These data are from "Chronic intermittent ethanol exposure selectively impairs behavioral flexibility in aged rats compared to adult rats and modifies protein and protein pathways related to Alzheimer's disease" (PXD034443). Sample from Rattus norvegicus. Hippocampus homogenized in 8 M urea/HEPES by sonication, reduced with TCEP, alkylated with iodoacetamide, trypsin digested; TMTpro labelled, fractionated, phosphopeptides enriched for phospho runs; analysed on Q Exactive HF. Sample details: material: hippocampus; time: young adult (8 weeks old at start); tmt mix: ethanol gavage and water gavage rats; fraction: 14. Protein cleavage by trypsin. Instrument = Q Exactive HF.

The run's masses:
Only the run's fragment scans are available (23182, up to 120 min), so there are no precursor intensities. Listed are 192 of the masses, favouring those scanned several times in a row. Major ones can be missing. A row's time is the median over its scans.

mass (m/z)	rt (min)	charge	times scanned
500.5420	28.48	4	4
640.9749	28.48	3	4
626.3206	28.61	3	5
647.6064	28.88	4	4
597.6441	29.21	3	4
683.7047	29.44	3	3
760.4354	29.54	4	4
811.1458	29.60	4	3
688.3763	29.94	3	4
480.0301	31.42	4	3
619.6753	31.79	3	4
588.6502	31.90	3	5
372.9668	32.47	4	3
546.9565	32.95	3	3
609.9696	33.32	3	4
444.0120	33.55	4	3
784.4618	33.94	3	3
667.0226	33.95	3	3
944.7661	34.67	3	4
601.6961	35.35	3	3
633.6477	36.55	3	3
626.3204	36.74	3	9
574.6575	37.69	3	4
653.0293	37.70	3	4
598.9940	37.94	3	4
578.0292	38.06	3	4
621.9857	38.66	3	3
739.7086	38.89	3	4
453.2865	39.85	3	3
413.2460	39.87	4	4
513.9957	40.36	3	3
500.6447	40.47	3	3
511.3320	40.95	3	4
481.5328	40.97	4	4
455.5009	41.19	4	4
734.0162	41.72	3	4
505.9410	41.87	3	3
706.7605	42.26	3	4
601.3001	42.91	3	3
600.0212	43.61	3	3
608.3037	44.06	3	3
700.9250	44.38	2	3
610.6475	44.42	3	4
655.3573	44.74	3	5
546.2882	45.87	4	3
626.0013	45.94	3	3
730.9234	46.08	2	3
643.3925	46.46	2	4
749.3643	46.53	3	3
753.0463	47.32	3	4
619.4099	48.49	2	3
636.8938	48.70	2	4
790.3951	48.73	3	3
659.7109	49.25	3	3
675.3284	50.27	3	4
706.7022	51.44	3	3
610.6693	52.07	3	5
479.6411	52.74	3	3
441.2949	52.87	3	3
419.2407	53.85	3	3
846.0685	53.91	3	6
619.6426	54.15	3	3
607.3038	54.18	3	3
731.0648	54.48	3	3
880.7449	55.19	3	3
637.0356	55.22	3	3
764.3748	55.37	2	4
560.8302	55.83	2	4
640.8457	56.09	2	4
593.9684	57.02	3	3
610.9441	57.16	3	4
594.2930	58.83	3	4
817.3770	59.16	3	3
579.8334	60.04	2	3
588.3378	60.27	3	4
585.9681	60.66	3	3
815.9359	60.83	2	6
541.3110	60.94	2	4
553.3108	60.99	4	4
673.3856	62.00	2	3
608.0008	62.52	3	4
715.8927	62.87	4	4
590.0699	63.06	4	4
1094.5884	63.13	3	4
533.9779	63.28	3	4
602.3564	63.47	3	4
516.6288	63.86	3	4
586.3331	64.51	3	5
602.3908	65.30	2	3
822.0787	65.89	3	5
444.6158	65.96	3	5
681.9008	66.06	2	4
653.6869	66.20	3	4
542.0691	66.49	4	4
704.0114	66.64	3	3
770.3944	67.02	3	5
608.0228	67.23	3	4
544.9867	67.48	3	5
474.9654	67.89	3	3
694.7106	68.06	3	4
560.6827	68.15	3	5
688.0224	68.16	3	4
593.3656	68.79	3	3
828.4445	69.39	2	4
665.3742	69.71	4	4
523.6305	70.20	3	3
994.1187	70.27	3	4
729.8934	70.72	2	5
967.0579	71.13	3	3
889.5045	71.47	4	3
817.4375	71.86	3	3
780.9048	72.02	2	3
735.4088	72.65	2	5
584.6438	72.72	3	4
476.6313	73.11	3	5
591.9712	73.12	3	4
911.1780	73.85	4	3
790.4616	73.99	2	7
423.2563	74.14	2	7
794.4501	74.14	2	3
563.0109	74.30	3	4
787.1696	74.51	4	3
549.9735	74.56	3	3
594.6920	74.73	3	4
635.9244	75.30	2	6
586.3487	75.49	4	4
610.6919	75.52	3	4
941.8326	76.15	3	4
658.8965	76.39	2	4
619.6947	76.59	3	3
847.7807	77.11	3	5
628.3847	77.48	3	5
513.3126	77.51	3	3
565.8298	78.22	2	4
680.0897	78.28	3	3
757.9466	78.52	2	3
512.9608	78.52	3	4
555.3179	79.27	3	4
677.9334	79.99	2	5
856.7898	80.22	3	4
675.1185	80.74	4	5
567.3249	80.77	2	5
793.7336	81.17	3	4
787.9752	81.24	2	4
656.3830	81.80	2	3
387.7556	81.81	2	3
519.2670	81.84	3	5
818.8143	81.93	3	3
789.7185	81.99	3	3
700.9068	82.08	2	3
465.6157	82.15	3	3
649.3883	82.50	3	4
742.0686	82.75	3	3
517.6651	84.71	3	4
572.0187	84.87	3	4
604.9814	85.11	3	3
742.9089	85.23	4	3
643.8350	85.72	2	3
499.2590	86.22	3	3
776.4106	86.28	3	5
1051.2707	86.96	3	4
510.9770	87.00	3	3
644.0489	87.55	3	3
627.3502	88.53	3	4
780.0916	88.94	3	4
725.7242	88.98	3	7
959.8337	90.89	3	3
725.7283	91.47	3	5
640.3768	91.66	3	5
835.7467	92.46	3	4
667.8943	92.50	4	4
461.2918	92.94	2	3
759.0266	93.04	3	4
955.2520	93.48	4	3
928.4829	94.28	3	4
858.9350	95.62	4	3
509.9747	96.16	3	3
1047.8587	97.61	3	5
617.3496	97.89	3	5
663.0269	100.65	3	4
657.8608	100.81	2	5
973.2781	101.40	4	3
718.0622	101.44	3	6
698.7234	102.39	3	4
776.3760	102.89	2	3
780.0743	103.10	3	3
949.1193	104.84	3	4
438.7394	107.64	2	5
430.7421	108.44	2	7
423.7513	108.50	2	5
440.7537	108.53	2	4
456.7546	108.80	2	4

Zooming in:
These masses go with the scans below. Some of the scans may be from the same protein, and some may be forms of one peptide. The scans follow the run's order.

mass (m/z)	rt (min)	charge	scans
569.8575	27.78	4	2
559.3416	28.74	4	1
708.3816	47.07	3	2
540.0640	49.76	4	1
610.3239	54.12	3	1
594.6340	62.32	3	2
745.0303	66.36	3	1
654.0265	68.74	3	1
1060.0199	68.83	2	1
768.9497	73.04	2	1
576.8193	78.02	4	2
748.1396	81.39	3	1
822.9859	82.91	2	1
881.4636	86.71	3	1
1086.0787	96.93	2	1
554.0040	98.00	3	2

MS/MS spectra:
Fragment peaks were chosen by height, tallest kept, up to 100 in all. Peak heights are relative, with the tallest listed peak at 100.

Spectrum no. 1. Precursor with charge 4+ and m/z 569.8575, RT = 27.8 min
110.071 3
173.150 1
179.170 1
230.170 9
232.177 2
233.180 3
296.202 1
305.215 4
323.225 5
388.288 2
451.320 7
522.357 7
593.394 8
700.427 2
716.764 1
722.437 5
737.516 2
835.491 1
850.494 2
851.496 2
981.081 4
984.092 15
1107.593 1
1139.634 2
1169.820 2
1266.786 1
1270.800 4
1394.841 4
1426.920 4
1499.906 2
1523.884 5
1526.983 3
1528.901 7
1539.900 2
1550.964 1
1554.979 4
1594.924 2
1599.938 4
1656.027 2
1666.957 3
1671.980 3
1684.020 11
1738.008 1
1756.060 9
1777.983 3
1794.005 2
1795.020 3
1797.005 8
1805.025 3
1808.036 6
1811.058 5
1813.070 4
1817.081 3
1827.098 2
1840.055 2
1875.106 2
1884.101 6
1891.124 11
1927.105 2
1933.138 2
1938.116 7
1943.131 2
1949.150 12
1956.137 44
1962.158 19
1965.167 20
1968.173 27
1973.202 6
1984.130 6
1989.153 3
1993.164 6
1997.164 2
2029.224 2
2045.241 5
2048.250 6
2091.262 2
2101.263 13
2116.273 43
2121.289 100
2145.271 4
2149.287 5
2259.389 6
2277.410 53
Fragment ions:
m/z 305.22: tag ion
m/z 451.32: y1+
m/z 522.36: y2+
m/z 593.39: y3+
m/z 722.44: y4+
m/z 737.52: b1+
m/z 850.49: y5+
m/z 1107.59: y7+
m/z 1169.82: b2+
m/z 1426.92: b4+
m/z 1526.98: a5+
m/z 1539.90: y8+
m/z 1554.98: b5+
m/z 1656.03: a6+
m/z 1684.02: b6+
Putative peptide: [TMTpro]-K[TMTpro]K[TMTpro]QEQEAAK[TMTpro] (probable)
Source protein: Cysteine--tRNA ligase, cytoplasmic (Cars1, A6HYC6)

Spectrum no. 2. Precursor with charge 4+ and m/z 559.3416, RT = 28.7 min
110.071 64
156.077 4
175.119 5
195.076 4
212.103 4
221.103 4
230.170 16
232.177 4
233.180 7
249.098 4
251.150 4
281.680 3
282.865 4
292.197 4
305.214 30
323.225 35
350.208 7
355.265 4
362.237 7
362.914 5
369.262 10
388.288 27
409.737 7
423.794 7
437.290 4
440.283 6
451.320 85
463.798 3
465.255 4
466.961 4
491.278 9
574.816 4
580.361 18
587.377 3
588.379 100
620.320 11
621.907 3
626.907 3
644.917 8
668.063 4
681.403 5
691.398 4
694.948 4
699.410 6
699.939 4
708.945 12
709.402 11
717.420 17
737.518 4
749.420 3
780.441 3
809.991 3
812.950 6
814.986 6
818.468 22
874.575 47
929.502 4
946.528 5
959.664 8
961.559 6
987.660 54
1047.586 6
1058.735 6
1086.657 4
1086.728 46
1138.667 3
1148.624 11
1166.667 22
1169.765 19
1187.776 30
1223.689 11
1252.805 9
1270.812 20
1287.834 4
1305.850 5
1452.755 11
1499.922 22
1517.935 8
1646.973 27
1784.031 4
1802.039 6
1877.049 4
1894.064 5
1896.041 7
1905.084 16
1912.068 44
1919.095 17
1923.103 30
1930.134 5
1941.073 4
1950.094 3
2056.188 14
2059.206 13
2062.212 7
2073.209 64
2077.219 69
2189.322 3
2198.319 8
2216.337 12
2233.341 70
Fragment ions:
m/z 110.07: Imm-H
m/z 251.15: int(HL)
m/z 292.20: b2+++
m/z 305.21: tag ion
m/z 350.21: y3-H2O++
m/z 362.91: b4+++
m/z 369.26: b1++
m/z 409.74: y4++
m/z 451.32: y1+
m/z 465.26: y5-NH3++
m/z 574.82: y7++
m/z 588.38: y2+
m/z 644.92: b6++
m/z 699.41: y3-H2O+
m/z 699.94: b7-H2O++
m/z 708.95: b7++
m/z 717.42: y3+
m/z 737.52: b1+
m/z 749.42: y10++
m/z 814.99: b9-H2O++
m/z 818.47: y4+
m/z 874.58: b2+
m/z 929.50: y5-NH3+
m/z 946.53: y5+
m/z 959.66: a3+
m/z 987.66: b3+
m/z 1058.74: a4+
m/z 1086.73: b4+
m/z 1148.62: y7+
m/z 1169.77: b5-H2O+
m/z 1187.78: b5+
m/z 1270.81: b6-H2O+
m/z 1499.92: b8-H2O+
m/z 1517.94: b8+
m/z 1646.97: b9+
m/z 1784.03: b10+
Putative peptide: [TMTpro]-K[TMTpro]HLVTTQTEHK[TMTpro] (confident)
Source protein: Cysteine desulfurase (Nfs1, Q99P39)

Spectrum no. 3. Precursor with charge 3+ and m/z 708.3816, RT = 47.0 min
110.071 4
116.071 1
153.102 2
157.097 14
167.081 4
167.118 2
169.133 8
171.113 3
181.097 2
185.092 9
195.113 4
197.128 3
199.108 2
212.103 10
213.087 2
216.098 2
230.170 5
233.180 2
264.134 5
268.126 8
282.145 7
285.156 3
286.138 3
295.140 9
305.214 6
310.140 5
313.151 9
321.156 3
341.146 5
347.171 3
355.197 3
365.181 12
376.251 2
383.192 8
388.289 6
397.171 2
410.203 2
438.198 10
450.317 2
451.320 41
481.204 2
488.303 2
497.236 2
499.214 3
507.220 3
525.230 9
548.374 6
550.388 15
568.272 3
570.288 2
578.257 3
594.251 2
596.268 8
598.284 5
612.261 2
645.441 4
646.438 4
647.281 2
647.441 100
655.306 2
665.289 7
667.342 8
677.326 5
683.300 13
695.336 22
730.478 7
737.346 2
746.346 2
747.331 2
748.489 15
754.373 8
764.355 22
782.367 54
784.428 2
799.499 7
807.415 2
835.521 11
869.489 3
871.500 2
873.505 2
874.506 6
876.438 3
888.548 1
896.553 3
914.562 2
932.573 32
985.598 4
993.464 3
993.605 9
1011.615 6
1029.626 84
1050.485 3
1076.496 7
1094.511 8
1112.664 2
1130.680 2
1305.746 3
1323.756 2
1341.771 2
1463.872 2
Fragment ions: nothing assigned
Putative peptide: no confident match

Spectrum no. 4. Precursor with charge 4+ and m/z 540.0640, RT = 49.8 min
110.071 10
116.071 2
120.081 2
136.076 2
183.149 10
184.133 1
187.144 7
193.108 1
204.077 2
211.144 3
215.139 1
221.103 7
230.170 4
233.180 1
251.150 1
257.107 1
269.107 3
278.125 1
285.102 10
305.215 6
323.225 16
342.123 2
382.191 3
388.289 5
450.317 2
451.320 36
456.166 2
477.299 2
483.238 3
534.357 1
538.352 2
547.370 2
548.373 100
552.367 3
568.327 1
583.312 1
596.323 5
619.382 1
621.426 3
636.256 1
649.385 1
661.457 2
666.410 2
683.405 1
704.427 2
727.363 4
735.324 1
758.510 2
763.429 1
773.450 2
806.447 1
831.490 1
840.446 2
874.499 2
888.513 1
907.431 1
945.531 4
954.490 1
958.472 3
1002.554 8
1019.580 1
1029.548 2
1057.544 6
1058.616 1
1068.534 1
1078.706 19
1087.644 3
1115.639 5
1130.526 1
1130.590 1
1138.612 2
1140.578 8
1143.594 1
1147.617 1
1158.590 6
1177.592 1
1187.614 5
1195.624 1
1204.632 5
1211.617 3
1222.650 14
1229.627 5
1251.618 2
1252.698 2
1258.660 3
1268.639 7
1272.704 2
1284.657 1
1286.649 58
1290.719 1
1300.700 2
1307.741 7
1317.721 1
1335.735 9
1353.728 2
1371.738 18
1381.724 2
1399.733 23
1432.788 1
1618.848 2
Fragment ions:
m/z 110.07: Imm-H
m/z 183.15: int(LP-CO)
m/z 211.14: int(LP)
m/z 305.22: tag ion
m/z 451.32: y1+
m/z 548.37: y2+
m/z 661.46: y3+
m/z 758.51: y4+
m/z 958.47: b7+
m/z 1029.55: a8+
m/z 1057.54: b8+
m/z 1130.59: a9+
m/z 1140.58: b9-H2O+
m/z 1158.59: b9+
m/z 1211.62: b10-H2O+
m/z 1222.65: b11-CH4SO+
m/z 1229.63: b10+
m/z 1258.66: a11+
m/z 1268.64: b11-H2O+
m/z 1286.65: b11+
m/z 1335.74: b12-CH4SO+
m/z 1371.74: a12+
m/z 1381.72: b12-H2O+
m/z 1399.73: b12+
m/z 1432.79: b13-CH4SO+
Putative peptide: [TMTpro]-M[Oxidation]HGGGPTVTAGLPLPK[TMTpro] (confident)
Source protein: C-1-tetrahydrofolate synthase, cytoplasmic (Mthfd1, P27653)

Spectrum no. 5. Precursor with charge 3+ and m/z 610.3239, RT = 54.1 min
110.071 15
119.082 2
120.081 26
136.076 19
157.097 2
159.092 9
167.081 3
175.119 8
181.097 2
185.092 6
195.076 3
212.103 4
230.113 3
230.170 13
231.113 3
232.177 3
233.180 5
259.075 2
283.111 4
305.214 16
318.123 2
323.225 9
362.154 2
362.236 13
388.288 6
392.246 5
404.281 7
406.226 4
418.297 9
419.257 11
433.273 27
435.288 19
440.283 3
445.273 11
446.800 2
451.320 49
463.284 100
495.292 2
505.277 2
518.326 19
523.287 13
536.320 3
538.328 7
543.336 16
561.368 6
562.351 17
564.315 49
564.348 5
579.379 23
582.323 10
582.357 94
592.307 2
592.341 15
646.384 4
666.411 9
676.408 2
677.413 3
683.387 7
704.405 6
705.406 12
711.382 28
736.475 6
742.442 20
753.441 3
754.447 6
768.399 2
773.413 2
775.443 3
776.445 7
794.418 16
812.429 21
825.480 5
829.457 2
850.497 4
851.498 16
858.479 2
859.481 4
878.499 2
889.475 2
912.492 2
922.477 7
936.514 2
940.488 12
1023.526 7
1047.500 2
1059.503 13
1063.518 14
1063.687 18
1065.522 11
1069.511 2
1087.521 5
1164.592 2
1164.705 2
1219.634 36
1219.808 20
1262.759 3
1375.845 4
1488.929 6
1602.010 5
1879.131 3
Fragment ions:
m/z 120.08: Imm-F
m/z 136.08: Imm-Y
m/z 305.21: tag ion
m/z 433.27: b1+
m/z 451.32: y1+
m/z 536.32: a2+
m/z 561.37: y2-H2O+
m/z 562.35: y2-NH3+
m/z 564.32: b2+
m/z 579.38: y2+
m/z 683.39: a3+
m/z 711.38: b3+
m/z 742.44: y3+
m/z 794.42: b4-H2O+
m/z 812.43: b4+
m/z 825.48: y4-CH4SO+
m/z 889.48: y4+
m/z 912.49: a5+
m/z 922.48: b5-H2O+
m/z 940.49: b5+
m/z 1023.53: b6-CH4SO+
m/z 1069.51: b6-H2O+
m/z 1087.52: b6+
Putative peptide: [TMTpro]-QMFTQM[Oxidation]YQK[TMTpro] (confident)
Source protein: Annexin (Anxa7, F7F6D1)
Further peaks fit a co-eluting peptide: [TMTpro]-VNWATTPSSQK[TMTpro] [z=3] - b2+ 518.33, y3+ 666.41, b3+ 704.41, y4+ 753.44, b4+ 775.44, y5+ 850.50

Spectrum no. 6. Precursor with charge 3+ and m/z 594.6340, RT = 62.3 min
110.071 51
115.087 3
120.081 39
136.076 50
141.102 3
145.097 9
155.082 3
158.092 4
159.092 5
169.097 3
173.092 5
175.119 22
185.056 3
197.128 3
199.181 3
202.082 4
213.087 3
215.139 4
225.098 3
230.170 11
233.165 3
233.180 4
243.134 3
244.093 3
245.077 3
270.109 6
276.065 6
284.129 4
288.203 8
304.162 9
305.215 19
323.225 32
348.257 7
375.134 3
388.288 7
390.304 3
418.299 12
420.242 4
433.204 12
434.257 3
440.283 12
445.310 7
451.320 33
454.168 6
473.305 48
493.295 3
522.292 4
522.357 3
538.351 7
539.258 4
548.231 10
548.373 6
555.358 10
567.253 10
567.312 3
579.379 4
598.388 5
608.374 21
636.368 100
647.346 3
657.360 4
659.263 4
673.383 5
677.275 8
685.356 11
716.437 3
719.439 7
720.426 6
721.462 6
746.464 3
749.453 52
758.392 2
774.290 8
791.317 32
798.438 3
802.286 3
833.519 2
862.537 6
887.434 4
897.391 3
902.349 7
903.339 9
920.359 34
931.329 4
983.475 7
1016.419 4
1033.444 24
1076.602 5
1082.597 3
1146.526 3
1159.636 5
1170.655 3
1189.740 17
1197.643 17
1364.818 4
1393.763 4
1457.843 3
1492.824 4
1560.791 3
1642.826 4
Fragment ions:
m/z 136.08: Imm-Y
m/z 158.09: y1-NH3+
m/z 175.12: y1+
m/z 215.14: int(LE-CO)
m/z 243.13: int(LE)
m/z 244.09: int(EN)
m/z 245.08: int(ED)
m/z 304.16: y2+
m/z 305.22: tag ion
m/z 433.20: y3+
m/z 445.31: a2+
m/z 473.31: b2+
m/z 548.23: y4+
m/z 608.37: a3+
m/z 636.37: b3+
m/z 659.26: y5-H2O+
m/z 677.28: y5+
m/z 721.46: a4+
m/z 749.45: b4+
m/z 774.29: y6-NH3+
m/z 791.32: y6+
m/z 862.54: b5+
m/z 902.35: y7-H2O+
m/z 903.34: y7-NH3+
m/z 920.36: y7+
m/z 1016.42: y8-NH3+
m/z 1033.44: y8+
m/z 1146.53: y9+
Putative peptide: [TMTpro]-PAYLLENEDEER (confident)
Source protein: FAD synthase (rCG_62600, A6J6F7)

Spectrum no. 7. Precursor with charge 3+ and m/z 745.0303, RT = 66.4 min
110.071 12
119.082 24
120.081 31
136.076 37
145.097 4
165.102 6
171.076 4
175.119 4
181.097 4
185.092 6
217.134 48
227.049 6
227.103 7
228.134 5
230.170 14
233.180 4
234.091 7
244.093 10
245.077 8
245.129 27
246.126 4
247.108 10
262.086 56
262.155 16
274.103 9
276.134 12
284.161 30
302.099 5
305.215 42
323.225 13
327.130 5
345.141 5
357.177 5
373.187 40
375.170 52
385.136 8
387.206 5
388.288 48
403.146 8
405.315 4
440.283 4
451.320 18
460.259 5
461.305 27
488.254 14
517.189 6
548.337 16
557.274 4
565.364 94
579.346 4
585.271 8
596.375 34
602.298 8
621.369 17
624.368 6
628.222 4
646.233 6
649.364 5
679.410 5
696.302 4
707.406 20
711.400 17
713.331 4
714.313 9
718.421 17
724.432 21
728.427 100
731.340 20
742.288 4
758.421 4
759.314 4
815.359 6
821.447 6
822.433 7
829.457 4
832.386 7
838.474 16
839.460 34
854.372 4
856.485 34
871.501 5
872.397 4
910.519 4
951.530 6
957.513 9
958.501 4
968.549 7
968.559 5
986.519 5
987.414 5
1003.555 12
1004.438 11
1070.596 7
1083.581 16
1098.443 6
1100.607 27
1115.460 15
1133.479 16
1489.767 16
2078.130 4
Fragment ions:
m/z 120.08: Imm-F
m/z 136.08: Imm-Y
m/z 217.13: int(PF-CO)
m/z 227.10: int(EP)
m/z 228.13: int(LN)
m/z 234.09: a2+
m/z 244.09: int(NE)
m/z 245.08: int(DE)
m/z 245.13: int(PF)
m/z 262.09: b2+
m/z 274.10: int(TGD)
m/z 276.13: int(FQ)
m/z 302.10: int(GDE)
m/z 305.22: tag ion
m/z 327.13: int(NET-H2O)
m/z 345.14: int(NET)
m/z 357.18: int(LNE)
m/z 373.19: int(PFQ)
m/z 375.17: b3+
m/z 387.21: int(C[Carbamidomethyl]LL)
m/z 403.15: int(ETGD)
m/z 460.26: a4+
m/z 488.25: b4+
m/z 548.34: y2-NH3+
m/z 565.36: y2+
m/z 585.27: b5-NH3+
m/z 596.38: int(YK[TMTpro])
m/z 602.30: b5+
m/z 711.40: y3-NH3+
m/z 713.33: b6-H2O+
m/z 714.31: b6-NH3+
m/z 724.43: int(QYK[TMTpro])
m/z 728.43: y3+
m/z 731.34: b6+
m/z 815.36: b7-NH3+
m/z 832.39: b7+
m/z 838.47: y4-H2O+
m/z 839.46: y4-NH3+
m/z 856.49: y4+
m/z 871.50: int(FQYK[TMTpro])
m/z 968.55: int(PFQYK[TMTpro])
m/z 987.41: b9-NH3+
m/z 1003.56: y5+
m/z 1004.44: b9+
m/z 1083.58: y6-NH3+
m/z 1100.61: y6+
m/z 1115.46: b10-H2O+
m/z 1133.48: b10+
Putative peptide: TC[Carbamidomethyl]LLNETGDEPFQYK[TMTpro]N (confident)
Source protein: Glutamine synthetase (Glul, P09606)

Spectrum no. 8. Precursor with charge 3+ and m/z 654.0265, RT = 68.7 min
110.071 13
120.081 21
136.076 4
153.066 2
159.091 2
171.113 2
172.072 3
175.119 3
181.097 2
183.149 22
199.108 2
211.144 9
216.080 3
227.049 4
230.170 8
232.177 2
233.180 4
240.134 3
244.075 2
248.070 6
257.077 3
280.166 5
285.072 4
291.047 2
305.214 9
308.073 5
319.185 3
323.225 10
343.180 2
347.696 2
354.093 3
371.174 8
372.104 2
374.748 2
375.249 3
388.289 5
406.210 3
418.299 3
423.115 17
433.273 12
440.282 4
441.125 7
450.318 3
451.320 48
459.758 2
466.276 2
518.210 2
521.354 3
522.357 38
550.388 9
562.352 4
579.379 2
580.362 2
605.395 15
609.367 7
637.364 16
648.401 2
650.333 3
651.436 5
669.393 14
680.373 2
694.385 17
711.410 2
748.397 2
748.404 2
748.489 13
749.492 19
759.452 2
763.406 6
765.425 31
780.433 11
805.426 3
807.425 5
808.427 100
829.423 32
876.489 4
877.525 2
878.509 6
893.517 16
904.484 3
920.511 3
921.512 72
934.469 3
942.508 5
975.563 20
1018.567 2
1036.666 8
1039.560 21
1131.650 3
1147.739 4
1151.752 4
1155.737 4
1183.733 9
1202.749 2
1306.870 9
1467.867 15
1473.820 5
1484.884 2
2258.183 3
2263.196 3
Fragment ions:
m/z 120.08: Imm-F
m/z 172.07: int(GN)
m/z 183.15: int(LP-CO)
m/z 211.14: int(LP)
m/z 305.21: tag ion
m/z 308.07: int(C[Carbamidomethyl]M[Oxidation])
m/z 371.17: int(PIC[Carbamidomethyl])
m/z 433.27: b1+
m/z 451.32: y1+
m/z 518.21: int(PIC[Carbamidomethyl]M[Oxidation])
m/z 522.36: y2+
m/z 605.40: y3-CH4SO+
m/z 609.37: a3+
m/z 637.36: b3+
m/z 669.39: y3+
m/z 694.39: b4+
m/z 765.43: y4-CH4SO+
m/z 780.43: a5+
m/z 808.43: b5+
m/z 829.42: y4+
m/z 878.51: y5-CH4SO+
m/z 893.52: a6+
m/z 904.48: b6-NH3+
m/z 921.51: b6+
m/z 942.51: y5+
m/z 975.56: y6-CH4SO+
m/z 1018.57: b7+
m/z 1039.56: y6+
m/z 1131.65: b8+
Putative peptide: [TMTpro]-QGFGNLPIC[Carbamidomethyl]M[Oxidation]AK[TMTpro] (confident)
Source protein: C-1-tetrahydrofolate synthase, cytoplasmic (Mthfd1, P27653)

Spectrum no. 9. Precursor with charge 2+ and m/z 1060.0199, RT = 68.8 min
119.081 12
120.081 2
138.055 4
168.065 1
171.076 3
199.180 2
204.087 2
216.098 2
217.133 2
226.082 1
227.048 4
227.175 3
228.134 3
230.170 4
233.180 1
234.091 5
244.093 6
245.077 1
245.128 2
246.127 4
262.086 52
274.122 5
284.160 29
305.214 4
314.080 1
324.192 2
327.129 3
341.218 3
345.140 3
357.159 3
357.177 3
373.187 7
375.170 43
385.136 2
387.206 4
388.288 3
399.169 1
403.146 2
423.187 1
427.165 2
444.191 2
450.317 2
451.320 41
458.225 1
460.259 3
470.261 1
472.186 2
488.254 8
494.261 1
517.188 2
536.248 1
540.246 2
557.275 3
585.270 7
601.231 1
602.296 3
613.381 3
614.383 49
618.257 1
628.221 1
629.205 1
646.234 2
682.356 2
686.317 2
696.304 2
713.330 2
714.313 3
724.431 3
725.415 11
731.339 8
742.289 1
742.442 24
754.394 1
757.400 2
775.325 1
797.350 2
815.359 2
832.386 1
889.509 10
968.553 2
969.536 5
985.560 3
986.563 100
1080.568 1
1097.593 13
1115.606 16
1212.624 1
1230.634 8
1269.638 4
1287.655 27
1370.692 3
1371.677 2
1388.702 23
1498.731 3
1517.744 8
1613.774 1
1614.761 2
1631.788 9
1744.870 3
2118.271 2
Relative to scan 7, this peptide measures about 114.04 Da lighter. The peaks in common include scan 7's b2+, b3+, b4+, b5+, b6+ and b7+. Shifted by that mass: scan 7's y2+ to 451.32 (y1+ here), y3+ to 614.38 (y2+ here), y4+ to 742.44 (y3+ here), y5+ to 889.51 (y4+ here), y6+ to 986.56 (y5+ here).
Fragment ions:
m/z 120.08: Imm-F
m/z 199.18: int(LL-CO)
m/z 216.10: int(NE-CO)
m/z 217.13: int(PF-CO)
m/z 226.08: int(NE-H2O)
m/z 227.18: int(LL)
m/z 228.13: int(LN)
m/z 234.09: a2+
m/z 244.09: int(NE)
m/z 245.08: int(DE)
m/z 245.13: int(PF)
m/z 246.13: int(C[Carbamidomethyl]L-CO)
m/z 262.09: b2+
m/z 274.12: int(C[Carbamidomethyl]L)
m/z 305.21: tag ion
m/z 327.13: int(NET-H2O)
m/z 341.22: int(LLN)
m/z 345.14: int(NET)
m/z 357.16: b3-H2O+
m/z 357.18: int(LNE)
m/z 373.19: int(PFQ)
m/z 375.17: b3+
m/z 387.21: int(C[Carbamidomethyl]LL)
m/z 403.15: int(ETGD)
m/z 451.32: y1+
m/z 458.23: int(LNET)
m/z 460.26: a4+
m/z 470.26: int(LLNE)
m/z 488.25: b4+
m/z 536.25: int(PFQY)
m/z 585.27: b5-NH3+
m/z 602.30: b5+
m/z 614.38: y2+
m/z 713.33: b6-H2O+
m/z 714.31: b6-NH3+
m/z 724.43: y3-H2O+
m/z 725.42: y3-NH3+
m/z 731.34: b6+
m/z 742.44: y3+
m/z 815.36: b7-NH3+
m/z 832.39: b7+
m/z 889.51: y4+
m/z 969.54: y5-NH3+
m/z 986.56: y5+
m/z 1097.59: y6-H2O+
m/z 1115.61: y6+
m/z 1212.62: y7-H2O+
m/z 1230.63: y7+
m/z 1269.64: y8-H2O+
m/z 1287.66: y8+
m/z 1370.69: y9-H2O+
m/z 1371.68: y9-NH3+
m/z 1388.70: y9+
m/z 1517.74: y10+
m/z 1613.77: y11-H2O+
m/z 1614.76: y11-NH3+
m/z 1631.79: y11+
m/z 1744.87: y12+
Putative peptide: TC[Carbamidomethyl]LLNETGDEPFQYK[TMTpro] (confident)
Source protein: Glutamine synthetase (Glul, P09606)

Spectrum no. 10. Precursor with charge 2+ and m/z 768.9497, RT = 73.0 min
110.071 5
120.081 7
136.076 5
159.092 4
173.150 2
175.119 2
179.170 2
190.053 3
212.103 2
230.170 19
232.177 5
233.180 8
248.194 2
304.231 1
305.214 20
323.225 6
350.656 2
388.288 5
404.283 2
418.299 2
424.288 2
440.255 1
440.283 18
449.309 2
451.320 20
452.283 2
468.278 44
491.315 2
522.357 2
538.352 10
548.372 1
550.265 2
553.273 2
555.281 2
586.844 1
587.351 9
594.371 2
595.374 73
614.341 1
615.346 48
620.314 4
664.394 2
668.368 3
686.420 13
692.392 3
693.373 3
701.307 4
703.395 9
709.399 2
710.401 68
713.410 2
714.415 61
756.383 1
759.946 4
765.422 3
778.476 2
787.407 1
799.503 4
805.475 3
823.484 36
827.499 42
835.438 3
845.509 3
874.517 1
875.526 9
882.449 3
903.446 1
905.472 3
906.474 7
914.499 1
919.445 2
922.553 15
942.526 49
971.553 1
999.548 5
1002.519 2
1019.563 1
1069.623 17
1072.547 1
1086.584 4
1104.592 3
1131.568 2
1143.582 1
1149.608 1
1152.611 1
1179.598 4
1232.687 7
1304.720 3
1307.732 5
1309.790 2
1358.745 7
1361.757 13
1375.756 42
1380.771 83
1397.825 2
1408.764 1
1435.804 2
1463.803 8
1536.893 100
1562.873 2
Fragment ions:
m/z 120.08: Imm-F
m/z 136.08: Imm-Y
m/z 305.21: tag ion
m/z 440.28: a1+
m/z 451.32: y1+
m/z 468.28: b1+
m/z 538.35: y2+
m/z 587.35: a2+
m/z 595.37: y3+
m/z 615.35: b2+
m/z 686.42: a3+
m/z 692.39: y4-H2O+
m/z 693.37: y4-NH3+
m/z 710.40: y4+
m/z 714.42: b3+
m/z 759.95: precursor-H2O++
m/z 799.50: a4+
m/z 805.48: y5-H2O+
m/z 823.48: y5+
m/z 827.50: b4+
m/z 922.55: y6+
m/z 942.53: b5+
m/z 971.55: a6+
m/z 999.55: b6+
m/z 1069.62: y7+
m/z 1086.58: b7+
m/z 1536.89: precursor+
Putative peptide: [TMTpro]-YFVLN[Deamidated]GSK[TMTpro] (confident)
Source protein: Complex I assembly factor ACAD9, mitochondrial (Acad9, B1WC61)

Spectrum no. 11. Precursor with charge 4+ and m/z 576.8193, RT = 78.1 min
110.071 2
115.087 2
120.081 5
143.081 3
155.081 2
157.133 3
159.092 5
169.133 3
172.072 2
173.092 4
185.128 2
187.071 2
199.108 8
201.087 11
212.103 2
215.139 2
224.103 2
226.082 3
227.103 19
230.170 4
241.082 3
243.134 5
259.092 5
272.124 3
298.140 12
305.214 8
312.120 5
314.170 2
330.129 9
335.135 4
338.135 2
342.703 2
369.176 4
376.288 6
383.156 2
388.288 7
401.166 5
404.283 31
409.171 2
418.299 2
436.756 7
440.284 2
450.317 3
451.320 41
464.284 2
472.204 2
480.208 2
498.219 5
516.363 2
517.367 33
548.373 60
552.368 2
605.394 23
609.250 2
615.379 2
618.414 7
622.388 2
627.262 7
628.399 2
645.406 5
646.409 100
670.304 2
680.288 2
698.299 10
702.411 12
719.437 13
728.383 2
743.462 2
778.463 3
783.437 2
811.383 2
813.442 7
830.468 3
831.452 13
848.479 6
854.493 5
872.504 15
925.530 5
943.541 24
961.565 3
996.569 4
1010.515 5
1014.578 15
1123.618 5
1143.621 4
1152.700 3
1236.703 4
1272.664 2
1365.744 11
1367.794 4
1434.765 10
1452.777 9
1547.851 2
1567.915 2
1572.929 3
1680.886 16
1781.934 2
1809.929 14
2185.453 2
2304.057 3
Fragment ions:
m/z 115.09: int(AA-CO)
m/z 143.08: int(AA)
m/z 155.08: int(GP)
m/z 157.13: int(AL-CO)
m/z 172.07: int(NG)
m/z 173.09: int(EA-CO)
m/z 185.13: int(AL)
m/z 199.11: int(EP-CO)
m/z 201.09: int(EA)
m/z 215.14: int(LE-CO)
m/z 227.10: int(EP)
m/z 241.08: int(EE-H2O)
m/z 243.13: int(LE)
m/z 259.09: int(EE)
m/z 272.12: int(EAA)
m/z 298.14: int(PEA)
m/z 305.21: tag ion
m/z 312.12: int(AEE-H2O)
m/z 314.17: int(EAL)
m/z 330.13: int(AEE)
m/z 369.18: int(PEAA)
m/z 376.29: a1+
m/z 401.17: int(EAAE)
m/z 404.28: b1+
m/z 451.32: y1+
m/z 498.22: int(PEAAE)
m/z 517.37: b2+
m/z 548.37: y2+
m/z 605.39: y3+
m/z 618.41: a3+
m/z 627.26: int(PEAAEE)
m/z 628.40: b3-H2O+
m/z 646.41: b3+
m/z 702.41: y4-NH3+
m/z 719.44: y4+
m/z 743.46: b4+
m/z 830.47: y5-H2O+
m/z 831.45: y5-NH3+
m/z 848.48: y5+
m/z 854.49: b5-H2O+
m/z 872.50: b5+
m/z 925.53: b6-H2O+
m/z 943.54: b6+
m/z 961.57: y6+
m/z 996.57: b7-H2O+
m/z 1014.58: b7+
m/z 1143.62: b8+
m/z 1272.66: b9+
Putative peptide: [TMTpro]-VLEPEAAEEALENGPK[TMTpro] (confident)
Source protein: Golgi resident protein GCP60 (Acbd3, Q7TNY6)

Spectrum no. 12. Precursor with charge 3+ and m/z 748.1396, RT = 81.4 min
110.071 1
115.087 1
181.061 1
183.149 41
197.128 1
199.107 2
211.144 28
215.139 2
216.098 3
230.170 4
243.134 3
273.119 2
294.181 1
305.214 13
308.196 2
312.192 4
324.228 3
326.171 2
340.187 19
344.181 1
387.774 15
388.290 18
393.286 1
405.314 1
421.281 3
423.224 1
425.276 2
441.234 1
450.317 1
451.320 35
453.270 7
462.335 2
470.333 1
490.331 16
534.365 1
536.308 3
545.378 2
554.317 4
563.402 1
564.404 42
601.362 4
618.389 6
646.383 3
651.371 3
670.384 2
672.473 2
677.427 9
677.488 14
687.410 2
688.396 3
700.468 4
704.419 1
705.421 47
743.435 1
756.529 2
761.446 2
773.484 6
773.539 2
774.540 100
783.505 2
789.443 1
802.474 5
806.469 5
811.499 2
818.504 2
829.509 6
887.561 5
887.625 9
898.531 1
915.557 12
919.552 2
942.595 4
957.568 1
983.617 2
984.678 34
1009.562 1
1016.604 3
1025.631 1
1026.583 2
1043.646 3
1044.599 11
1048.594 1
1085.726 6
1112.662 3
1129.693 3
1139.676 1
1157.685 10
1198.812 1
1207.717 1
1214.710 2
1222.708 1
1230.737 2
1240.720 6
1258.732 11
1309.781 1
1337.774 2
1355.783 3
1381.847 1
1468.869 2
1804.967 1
Fragment ions:
m/z 183.15: int(PI-CO)
m/z 197.13: int(LT-H2O)
m/z 199.11: int(TP)
m/z 211.14: int(PI)
m/z 215.14: int(LT)
m/z 216.10: b2+
m/z 243.13: int(IE)
m/z 273.12: b3+
m/z 294.18: int(LTP-H2O)
m/z 305.21: tag ion
m/z 308.20: int(PLP)
m/z 312.19: int(LTP)
m/z 324.23: int(LPL)
m/z 326.17: int(ELT-H2O)
m/z 340.19: int(PIE)
m/z 344.18: int(ELT)
m/z 387.77: y4++
m/z 421.28: int(PLPL)
m/z 425.28: int(LTPL)
m/z 441.23: int(ELTP)
m/z 451.32: y1+
m/z 453.27: int(PIEL)
m/z 462.34: int(GK[TMTpro]-CO)
m/z 490.33: int(GK[TMTpro])
m/z 534.37: y7-H2O++
m/z 554.32: int(PIELT)
m/z 564.40: y2+
m/z 618.39: int(QGK[TMTpro])
m/z 651.37: int(PIELTP)
m/z 677.43: a4+
m/z 677.49: y3+
m/z 687.41: b4-H2O+
m/z 688.40: b4-NH3+
m/z 700.47: int(GK[TMTpro]PI)
m/z 705.42: b4+
m/z 756.53: y4-H2O+
m/z 774.54: y4+
m/z 802.47: b5+
m/z 887.56: a6+
m/z 887.63: y5+
m/z 898.53: b6-NH3+
m/z 915.56: b6+
m/z 984.68: y6+
m/z 1016.60: a7+
m/z 1026.58: b7-H2O+
m/z 1044.60: b7+
m/z 1085.73: y7+
m/z 1129.69: a8+
m/z 1139.68: b8-H2O+
m/z 1157.69: b8+
m/z 1198.81: y8+
m/z 1230.74: a9+
m/z 1240.72: b9-H2O+
m/z 1258.73: b9+
m/z 1337.77: b10-H2O+
m/z 1355.78: b10+
m/z 1468.87: b11+
Putative peptide: SQGK[TMTpro]PIELTPLPLLK[TMTpro] (confident)
Source protein: Serine/threonine-protein phosphatase 2A 56 kDa regulatory subunit (Ppp2r5e, A0ABK0LBC2)

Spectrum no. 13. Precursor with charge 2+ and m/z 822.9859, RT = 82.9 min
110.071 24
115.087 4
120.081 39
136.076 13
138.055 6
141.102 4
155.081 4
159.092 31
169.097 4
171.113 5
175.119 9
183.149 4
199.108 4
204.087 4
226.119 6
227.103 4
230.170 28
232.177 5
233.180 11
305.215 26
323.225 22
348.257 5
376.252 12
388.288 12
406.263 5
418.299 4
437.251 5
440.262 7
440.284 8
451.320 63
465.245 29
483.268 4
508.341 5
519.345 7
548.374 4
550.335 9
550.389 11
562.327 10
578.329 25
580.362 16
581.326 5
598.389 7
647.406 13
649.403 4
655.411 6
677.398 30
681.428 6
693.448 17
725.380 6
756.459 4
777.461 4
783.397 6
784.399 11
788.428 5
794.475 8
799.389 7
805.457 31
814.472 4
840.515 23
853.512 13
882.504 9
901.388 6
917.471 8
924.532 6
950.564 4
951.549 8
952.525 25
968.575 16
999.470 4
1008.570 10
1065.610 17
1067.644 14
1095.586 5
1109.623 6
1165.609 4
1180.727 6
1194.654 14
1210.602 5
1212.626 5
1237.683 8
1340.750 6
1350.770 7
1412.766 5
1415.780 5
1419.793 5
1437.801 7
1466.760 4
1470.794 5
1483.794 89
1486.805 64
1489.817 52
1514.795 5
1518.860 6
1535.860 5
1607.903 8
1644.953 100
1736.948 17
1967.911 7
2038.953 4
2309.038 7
Fragment ions:
m/z 120.08: Imm-F
m/z 305.22: tag ion
m/z 437.25: a1+
m/z 451.32: y1+
m/z 465.25: b1+
m/z 550.34: a2+
m/z 578.33: b2+
m/z 580.36: y2+
m/z 649.40: a3+
m/z 677.40: b3+
m/z 693.45: y3+
m/z 777.46: a4+
m/z 788.43: b4-NH3+
m/z 805.46: b4+
m/z 814.47: precursor-NH3++
m/z 840.52: y4+
m/z 924.53: a5+
m/z 950.56: y5-H2O+
m/z 951.55: y5-NH3+
m/z 952.53: b5+
m/z 968.58: y5+
m/z 1065.61: b6+
m/z 1067.64: y6+
m/z 1180.73: y7+
m/z 1194.65: b7+
Putative peptide: [TMTpro]-C[Carbamidomethyl]IVQFLEK[TMTpro] (confident)
Source protein: Serine/threonine-protein phosphatase 2A 56 kDa regulatory subunit (Ppp2r5e, A0ABK0LBC2)

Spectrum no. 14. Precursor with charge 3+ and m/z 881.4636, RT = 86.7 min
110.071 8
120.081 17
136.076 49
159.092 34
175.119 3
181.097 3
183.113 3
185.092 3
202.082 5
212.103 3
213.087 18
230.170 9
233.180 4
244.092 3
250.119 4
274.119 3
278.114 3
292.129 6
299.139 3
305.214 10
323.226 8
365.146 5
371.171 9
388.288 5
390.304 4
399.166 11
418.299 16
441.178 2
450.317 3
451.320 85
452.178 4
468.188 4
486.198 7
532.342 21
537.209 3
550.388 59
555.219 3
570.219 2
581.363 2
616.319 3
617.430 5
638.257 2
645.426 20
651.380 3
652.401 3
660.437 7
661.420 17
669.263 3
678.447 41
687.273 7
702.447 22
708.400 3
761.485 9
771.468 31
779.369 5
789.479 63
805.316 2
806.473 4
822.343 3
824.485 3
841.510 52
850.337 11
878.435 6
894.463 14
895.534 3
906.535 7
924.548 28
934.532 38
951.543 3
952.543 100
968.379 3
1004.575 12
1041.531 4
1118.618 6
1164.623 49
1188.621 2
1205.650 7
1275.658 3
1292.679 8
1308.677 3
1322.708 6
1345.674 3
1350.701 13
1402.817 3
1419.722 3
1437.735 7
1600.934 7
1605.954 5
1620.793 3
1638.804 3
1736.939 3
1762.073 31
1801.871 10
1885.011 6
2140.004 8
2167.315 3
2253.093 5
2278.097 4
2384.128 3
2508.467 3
Fragment ions:
m/z 136.08: Imm-Y
m/z 159.09: Imm-W
m/z 185.09: int(PD-CO)
m/z 202.08: int(SN)
m/z 213.09: int(PD)
m/z 250.12: int(NY-CO)
m/z 274.12: int(WS)
m/z 278.11: int(NY)
m/z 292.13: int(YQ)
m/z 305.21: tag ion
m/z 365.15: int(SNY)
m/z 390.30: a1+
m/z 399.17: int(PDW)
m/z 418.30: b1+
m/z 441.18: int(NYY)
m/z 451.32: y1+
m/z 452.18: int(SSNY)
m/z 486.20: int(PDWS)
m/z 532.34: b2+
m/z 550.39: y2+
m/z 617.43: a3+
m/z 645.43: b3+
m/z 660.44: y3-H2O+
m/z 661.42: y3-NH3+
m/z 678.45: y3+
m/z 687.27: int(PDWSSN)
m/z 702.45: b4+
m/z 761.49: a5+
m/z 771.47: b5-H2O+
m/z 789.48: b5+
m/z 824.49: y4-NH3+
m/z 841.51: y4+
m/z 924.55: a6+
m/z 934.53: b6-H2O+
m/z 952.54: b6+
m/z 1004.58: y5+
m/z 1118.62: y6+
m/z 1164.62: b8+
m/z 1188.62: y7-NH3+
m/z 1205.65: y7+
m/z 1275.66: y8-NH3+
m/z 1292.68: y8+
m/z 1322.71: a9+
m/z 1350.70: b9+
m/z 1419.72: b10-H2O+
m/z 1437.74: b10+
m/z 1620.79: b12-H2O+
m/z 1638.80: b12+
m/z 1801.87: b13+
Putative peptide: [TMTpro]-LNLGSYPDWSSNYYQVK[TMTpro] (confident)
Source protein: FAD synthase (rCG_62600, A6J6F7)

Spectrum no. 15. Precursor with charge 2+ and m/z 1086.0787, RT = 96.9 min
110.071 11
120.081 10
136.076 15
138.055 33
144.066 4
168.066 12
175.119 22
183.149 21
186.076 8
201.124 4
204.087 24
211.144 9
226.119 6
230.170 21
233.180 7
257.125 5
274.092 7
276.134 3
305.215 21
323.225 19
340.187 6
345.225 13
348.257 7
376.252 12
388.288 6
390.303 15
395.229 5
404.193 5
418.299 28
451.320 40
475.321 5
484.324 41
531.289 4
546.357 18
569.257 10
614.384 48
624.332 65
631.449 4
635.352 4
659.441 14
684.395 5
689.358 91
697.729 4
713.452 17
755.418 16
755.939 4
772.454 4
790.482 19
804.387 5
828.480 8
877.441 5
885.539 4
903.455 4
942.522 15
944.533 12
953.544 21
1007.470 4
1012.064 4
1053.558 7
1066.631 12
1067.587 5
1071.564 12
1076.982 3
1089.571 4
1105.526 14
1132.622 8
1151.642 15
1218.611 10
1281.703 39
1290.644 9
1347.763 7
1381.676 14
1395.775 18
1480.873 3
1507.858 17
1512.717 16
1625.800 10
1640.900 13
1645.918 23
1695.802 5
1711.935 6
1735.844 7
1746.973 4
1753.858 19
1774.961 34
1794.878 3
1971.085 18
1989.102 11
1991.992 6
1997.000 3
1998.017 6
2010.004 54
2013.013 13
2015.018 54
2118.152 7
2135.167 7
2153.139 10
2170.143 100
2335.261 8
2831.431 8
Fragment ions:
m/z 136.08: Imm-Y
m/z 175.12: y1+
m/z 305.22: tag ion
m/z 345.23: y3+
m/z 390.30: a1+
m/z 418.30: b1+
m/z 531.29: y5+
m/z 546.36: b2+
m/z 631.45: a3+
m/z 659.44: b3+
m/z 689.36: y7+
m/z 790.48: b4+
m/z 804.39: y8+
m/z 877.44: y15++
m/z 903.46: y9+
m/z 953.54: b5+
m/z 1066.63: b6+
m/z 1105.53: y10+
m/z 1218.61: y11+
m/z 1381.68: y12+
m/z 1512.72: y13+
m/z 1625.80: y14+
m/z 1735.84: y15-H2O+
m/z 1753.86: y15+
Putative peptide: [TMTpro]-IQLMYIW[Oxidation]VDGTGEGLR (confident)
Source protein: Glutamine synthetase (Glul, P09606)

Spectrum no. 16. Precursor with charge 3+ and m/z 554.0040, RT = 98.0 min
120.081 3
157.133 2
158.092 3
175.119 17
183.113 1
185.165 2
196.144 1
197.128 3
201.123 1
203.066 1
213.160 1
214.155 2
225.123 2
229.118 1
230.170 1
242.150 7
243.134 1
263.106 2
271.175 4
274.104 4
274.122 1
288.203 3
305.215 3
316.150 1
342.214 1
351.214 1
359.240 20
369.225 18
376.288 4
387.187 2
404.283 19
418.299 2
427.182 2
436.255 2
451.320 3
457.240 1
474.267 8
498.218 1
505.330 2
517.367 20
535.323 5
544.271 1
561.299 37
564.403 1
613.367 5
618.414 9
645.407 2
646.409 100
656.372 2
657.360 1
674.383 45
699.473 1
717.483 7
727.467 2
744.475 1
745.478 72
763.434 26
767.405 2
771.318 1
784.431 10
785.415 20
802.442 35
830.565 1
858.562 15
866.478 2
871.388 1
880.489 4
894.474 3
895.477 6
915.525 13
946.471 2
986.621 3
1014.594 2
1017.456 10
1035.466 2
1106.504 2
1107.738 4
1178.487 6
Fragment ions:
m/z 158.09: y1-NH3+
m/z 175.12: y1+
m/z 183.11: int(LS-H2O)
m/z 185.17: int(VL-CO)
m/z 201.12: int(LS)
m/z 203.07: int(SD)
m/z 213.16: int(VL)
m/z 214.16: int(LQ-CO)
m/z 225.12: int(LE-H2O)
m/z 229.12: int(EV)
m/z 242.15: int(LQ)
m/z 243.13: int(LE)
m/z 271.18: y2-NH3+
m/z 274.10: int(SDA)
m/z 288.20: y2+
m/z 305.22: tag ion
m/z 316.15: int(LSD)
m/z 342.21: y3-NH3+
m/z 359.24: y3+
m/z 376.29: a1+
m/z 387.19: int(LSDA)
m/z 404.28: b1+
m/z 457.24: y4-NH3+
m/z 474.27: y4+
m/z 517.37: b2+
m/z 544.27: y5-NH3+
m/z 561.30: y5+
m/z 618.41: a3+
m/z 646.41: b3+
m/z 656.37: y6-H2O+
m/z 657.36: y6-NH3+
m/z 674.38: y6+
m/z 717.48: a4+
m/z 727.47: b4-H2O+
m/z 745.48: b4+
m/z 784.43: y7-H2O+
m/z 785.42: y7-NH3+
m/z 802.44: y7+
m/z 830.57: a5+
m/z 858.56: b5+
m/z 915.53: y8+
m/z 986.62: b6+
m/z 1014.59: y9+
Putative peptide: [TMTpro]-VLEVLQLSDALR (confident)
Source protein: Cysteine--tRNA ligase, cytoplasmic (Cars1, A6HYC6)

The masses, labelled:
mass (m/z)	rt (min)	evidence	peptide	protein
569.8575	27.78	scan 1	[TMTpro]-K[TMTpro]K[TMTpro]QEQEAAK[TMTpro]	Cars1
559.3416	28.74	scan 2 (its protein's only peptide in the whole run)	[TMTpro]-K[TMTpro]HLVTTQTEHK[TMTpro]	Nfs1 (rests on one peptide)
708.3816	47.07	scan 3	unassigned	-
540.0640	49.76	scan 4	[TMTpro]-M[Oxidation]HGGGPTVTAGLPLPK[TMTpro]	Mthfd1
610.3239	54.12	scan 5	[TMTpro]-QMFTQM[Oxidation]YQK[TMTpro]	Anxa7
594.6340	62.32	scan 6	[TMTpro]-PAYLLENEDEER	FAD synthase (A6J6F7)
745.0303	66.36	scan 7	TC[Carbamidomethyl]LLNETGDEPFQYK[TMTpro]N	Glul
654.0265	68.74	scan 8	[TMTpro]-QGFGNLPIC[Carbamidomethyl]M[Oxidation]AK[TMTpro]	Mthfd1
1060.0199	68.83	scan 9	TC[Carbamidomethyl]LLNETGDEPFQYK[TMTpro]	Glul
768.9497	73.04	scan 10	[TMTpro]-YFVLN[Deamidated]GSK[TMTpro]	Acad9
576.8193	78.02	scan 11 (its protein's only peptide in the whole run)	[TMTpro]-VLEPEAAEEALENGPK[TMTpro]	Acbd3 (rests on one peptide)
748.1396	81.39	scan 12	SQGK[TMTpro]PIELTPLPLLK[TMTpro]	Ppp2r5e
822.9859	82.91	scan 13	[TMTpro]-C[Carbamidomethyl]IVQFLEK[TMTpro]	Ppp2r5e
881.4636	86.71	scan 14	[TMTpro]-LNLGSYPDWSSNYYQVK[TMTpro]	FAD synthase (A6J6F7)
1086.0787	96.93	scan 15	[TMTpro]-IQLMYIW[Oxidation]VDGTGEGLR	Glul
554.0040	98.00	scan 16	[TMTpro]-VLEVLQLSDALR	Cars1

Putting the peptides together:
- Scans 1 and 16: 2 peptides of Cysteine--tRNA ligase, cytoplasmic (Cars1, A6HYC6). These scans cover residues 690-701 and 754-762 of its 831 residues.
- Scans 4 and 8: 2 peptides of C-1-tetrahydrofolate synthase, cytoplasmic (Mthfd1, P27653). These scans cover residues 706-721 and 855-866 of its 935 residues.
- Scans 6 and 14: 2 peptides of FAD synthase (rCG_62600, A6J6F7). These scans cover residues 211-227 and 475-486 of its 552 residues.
- Scans 7, 9 and 15: 3 peptides of Glutamine synthetase (Glul, P09606). These scans cover residues 26-41 and 358-373 of its 373 residues.
- Scans 12 and 13: 2 peptides of Serine/threonine-protein phosphatase 2A 56 kDa regulatory subunit (Ppp2r5e, A0ABK0LBC2). These scans cover residues 38-52 and 287-294 of its 496 residues.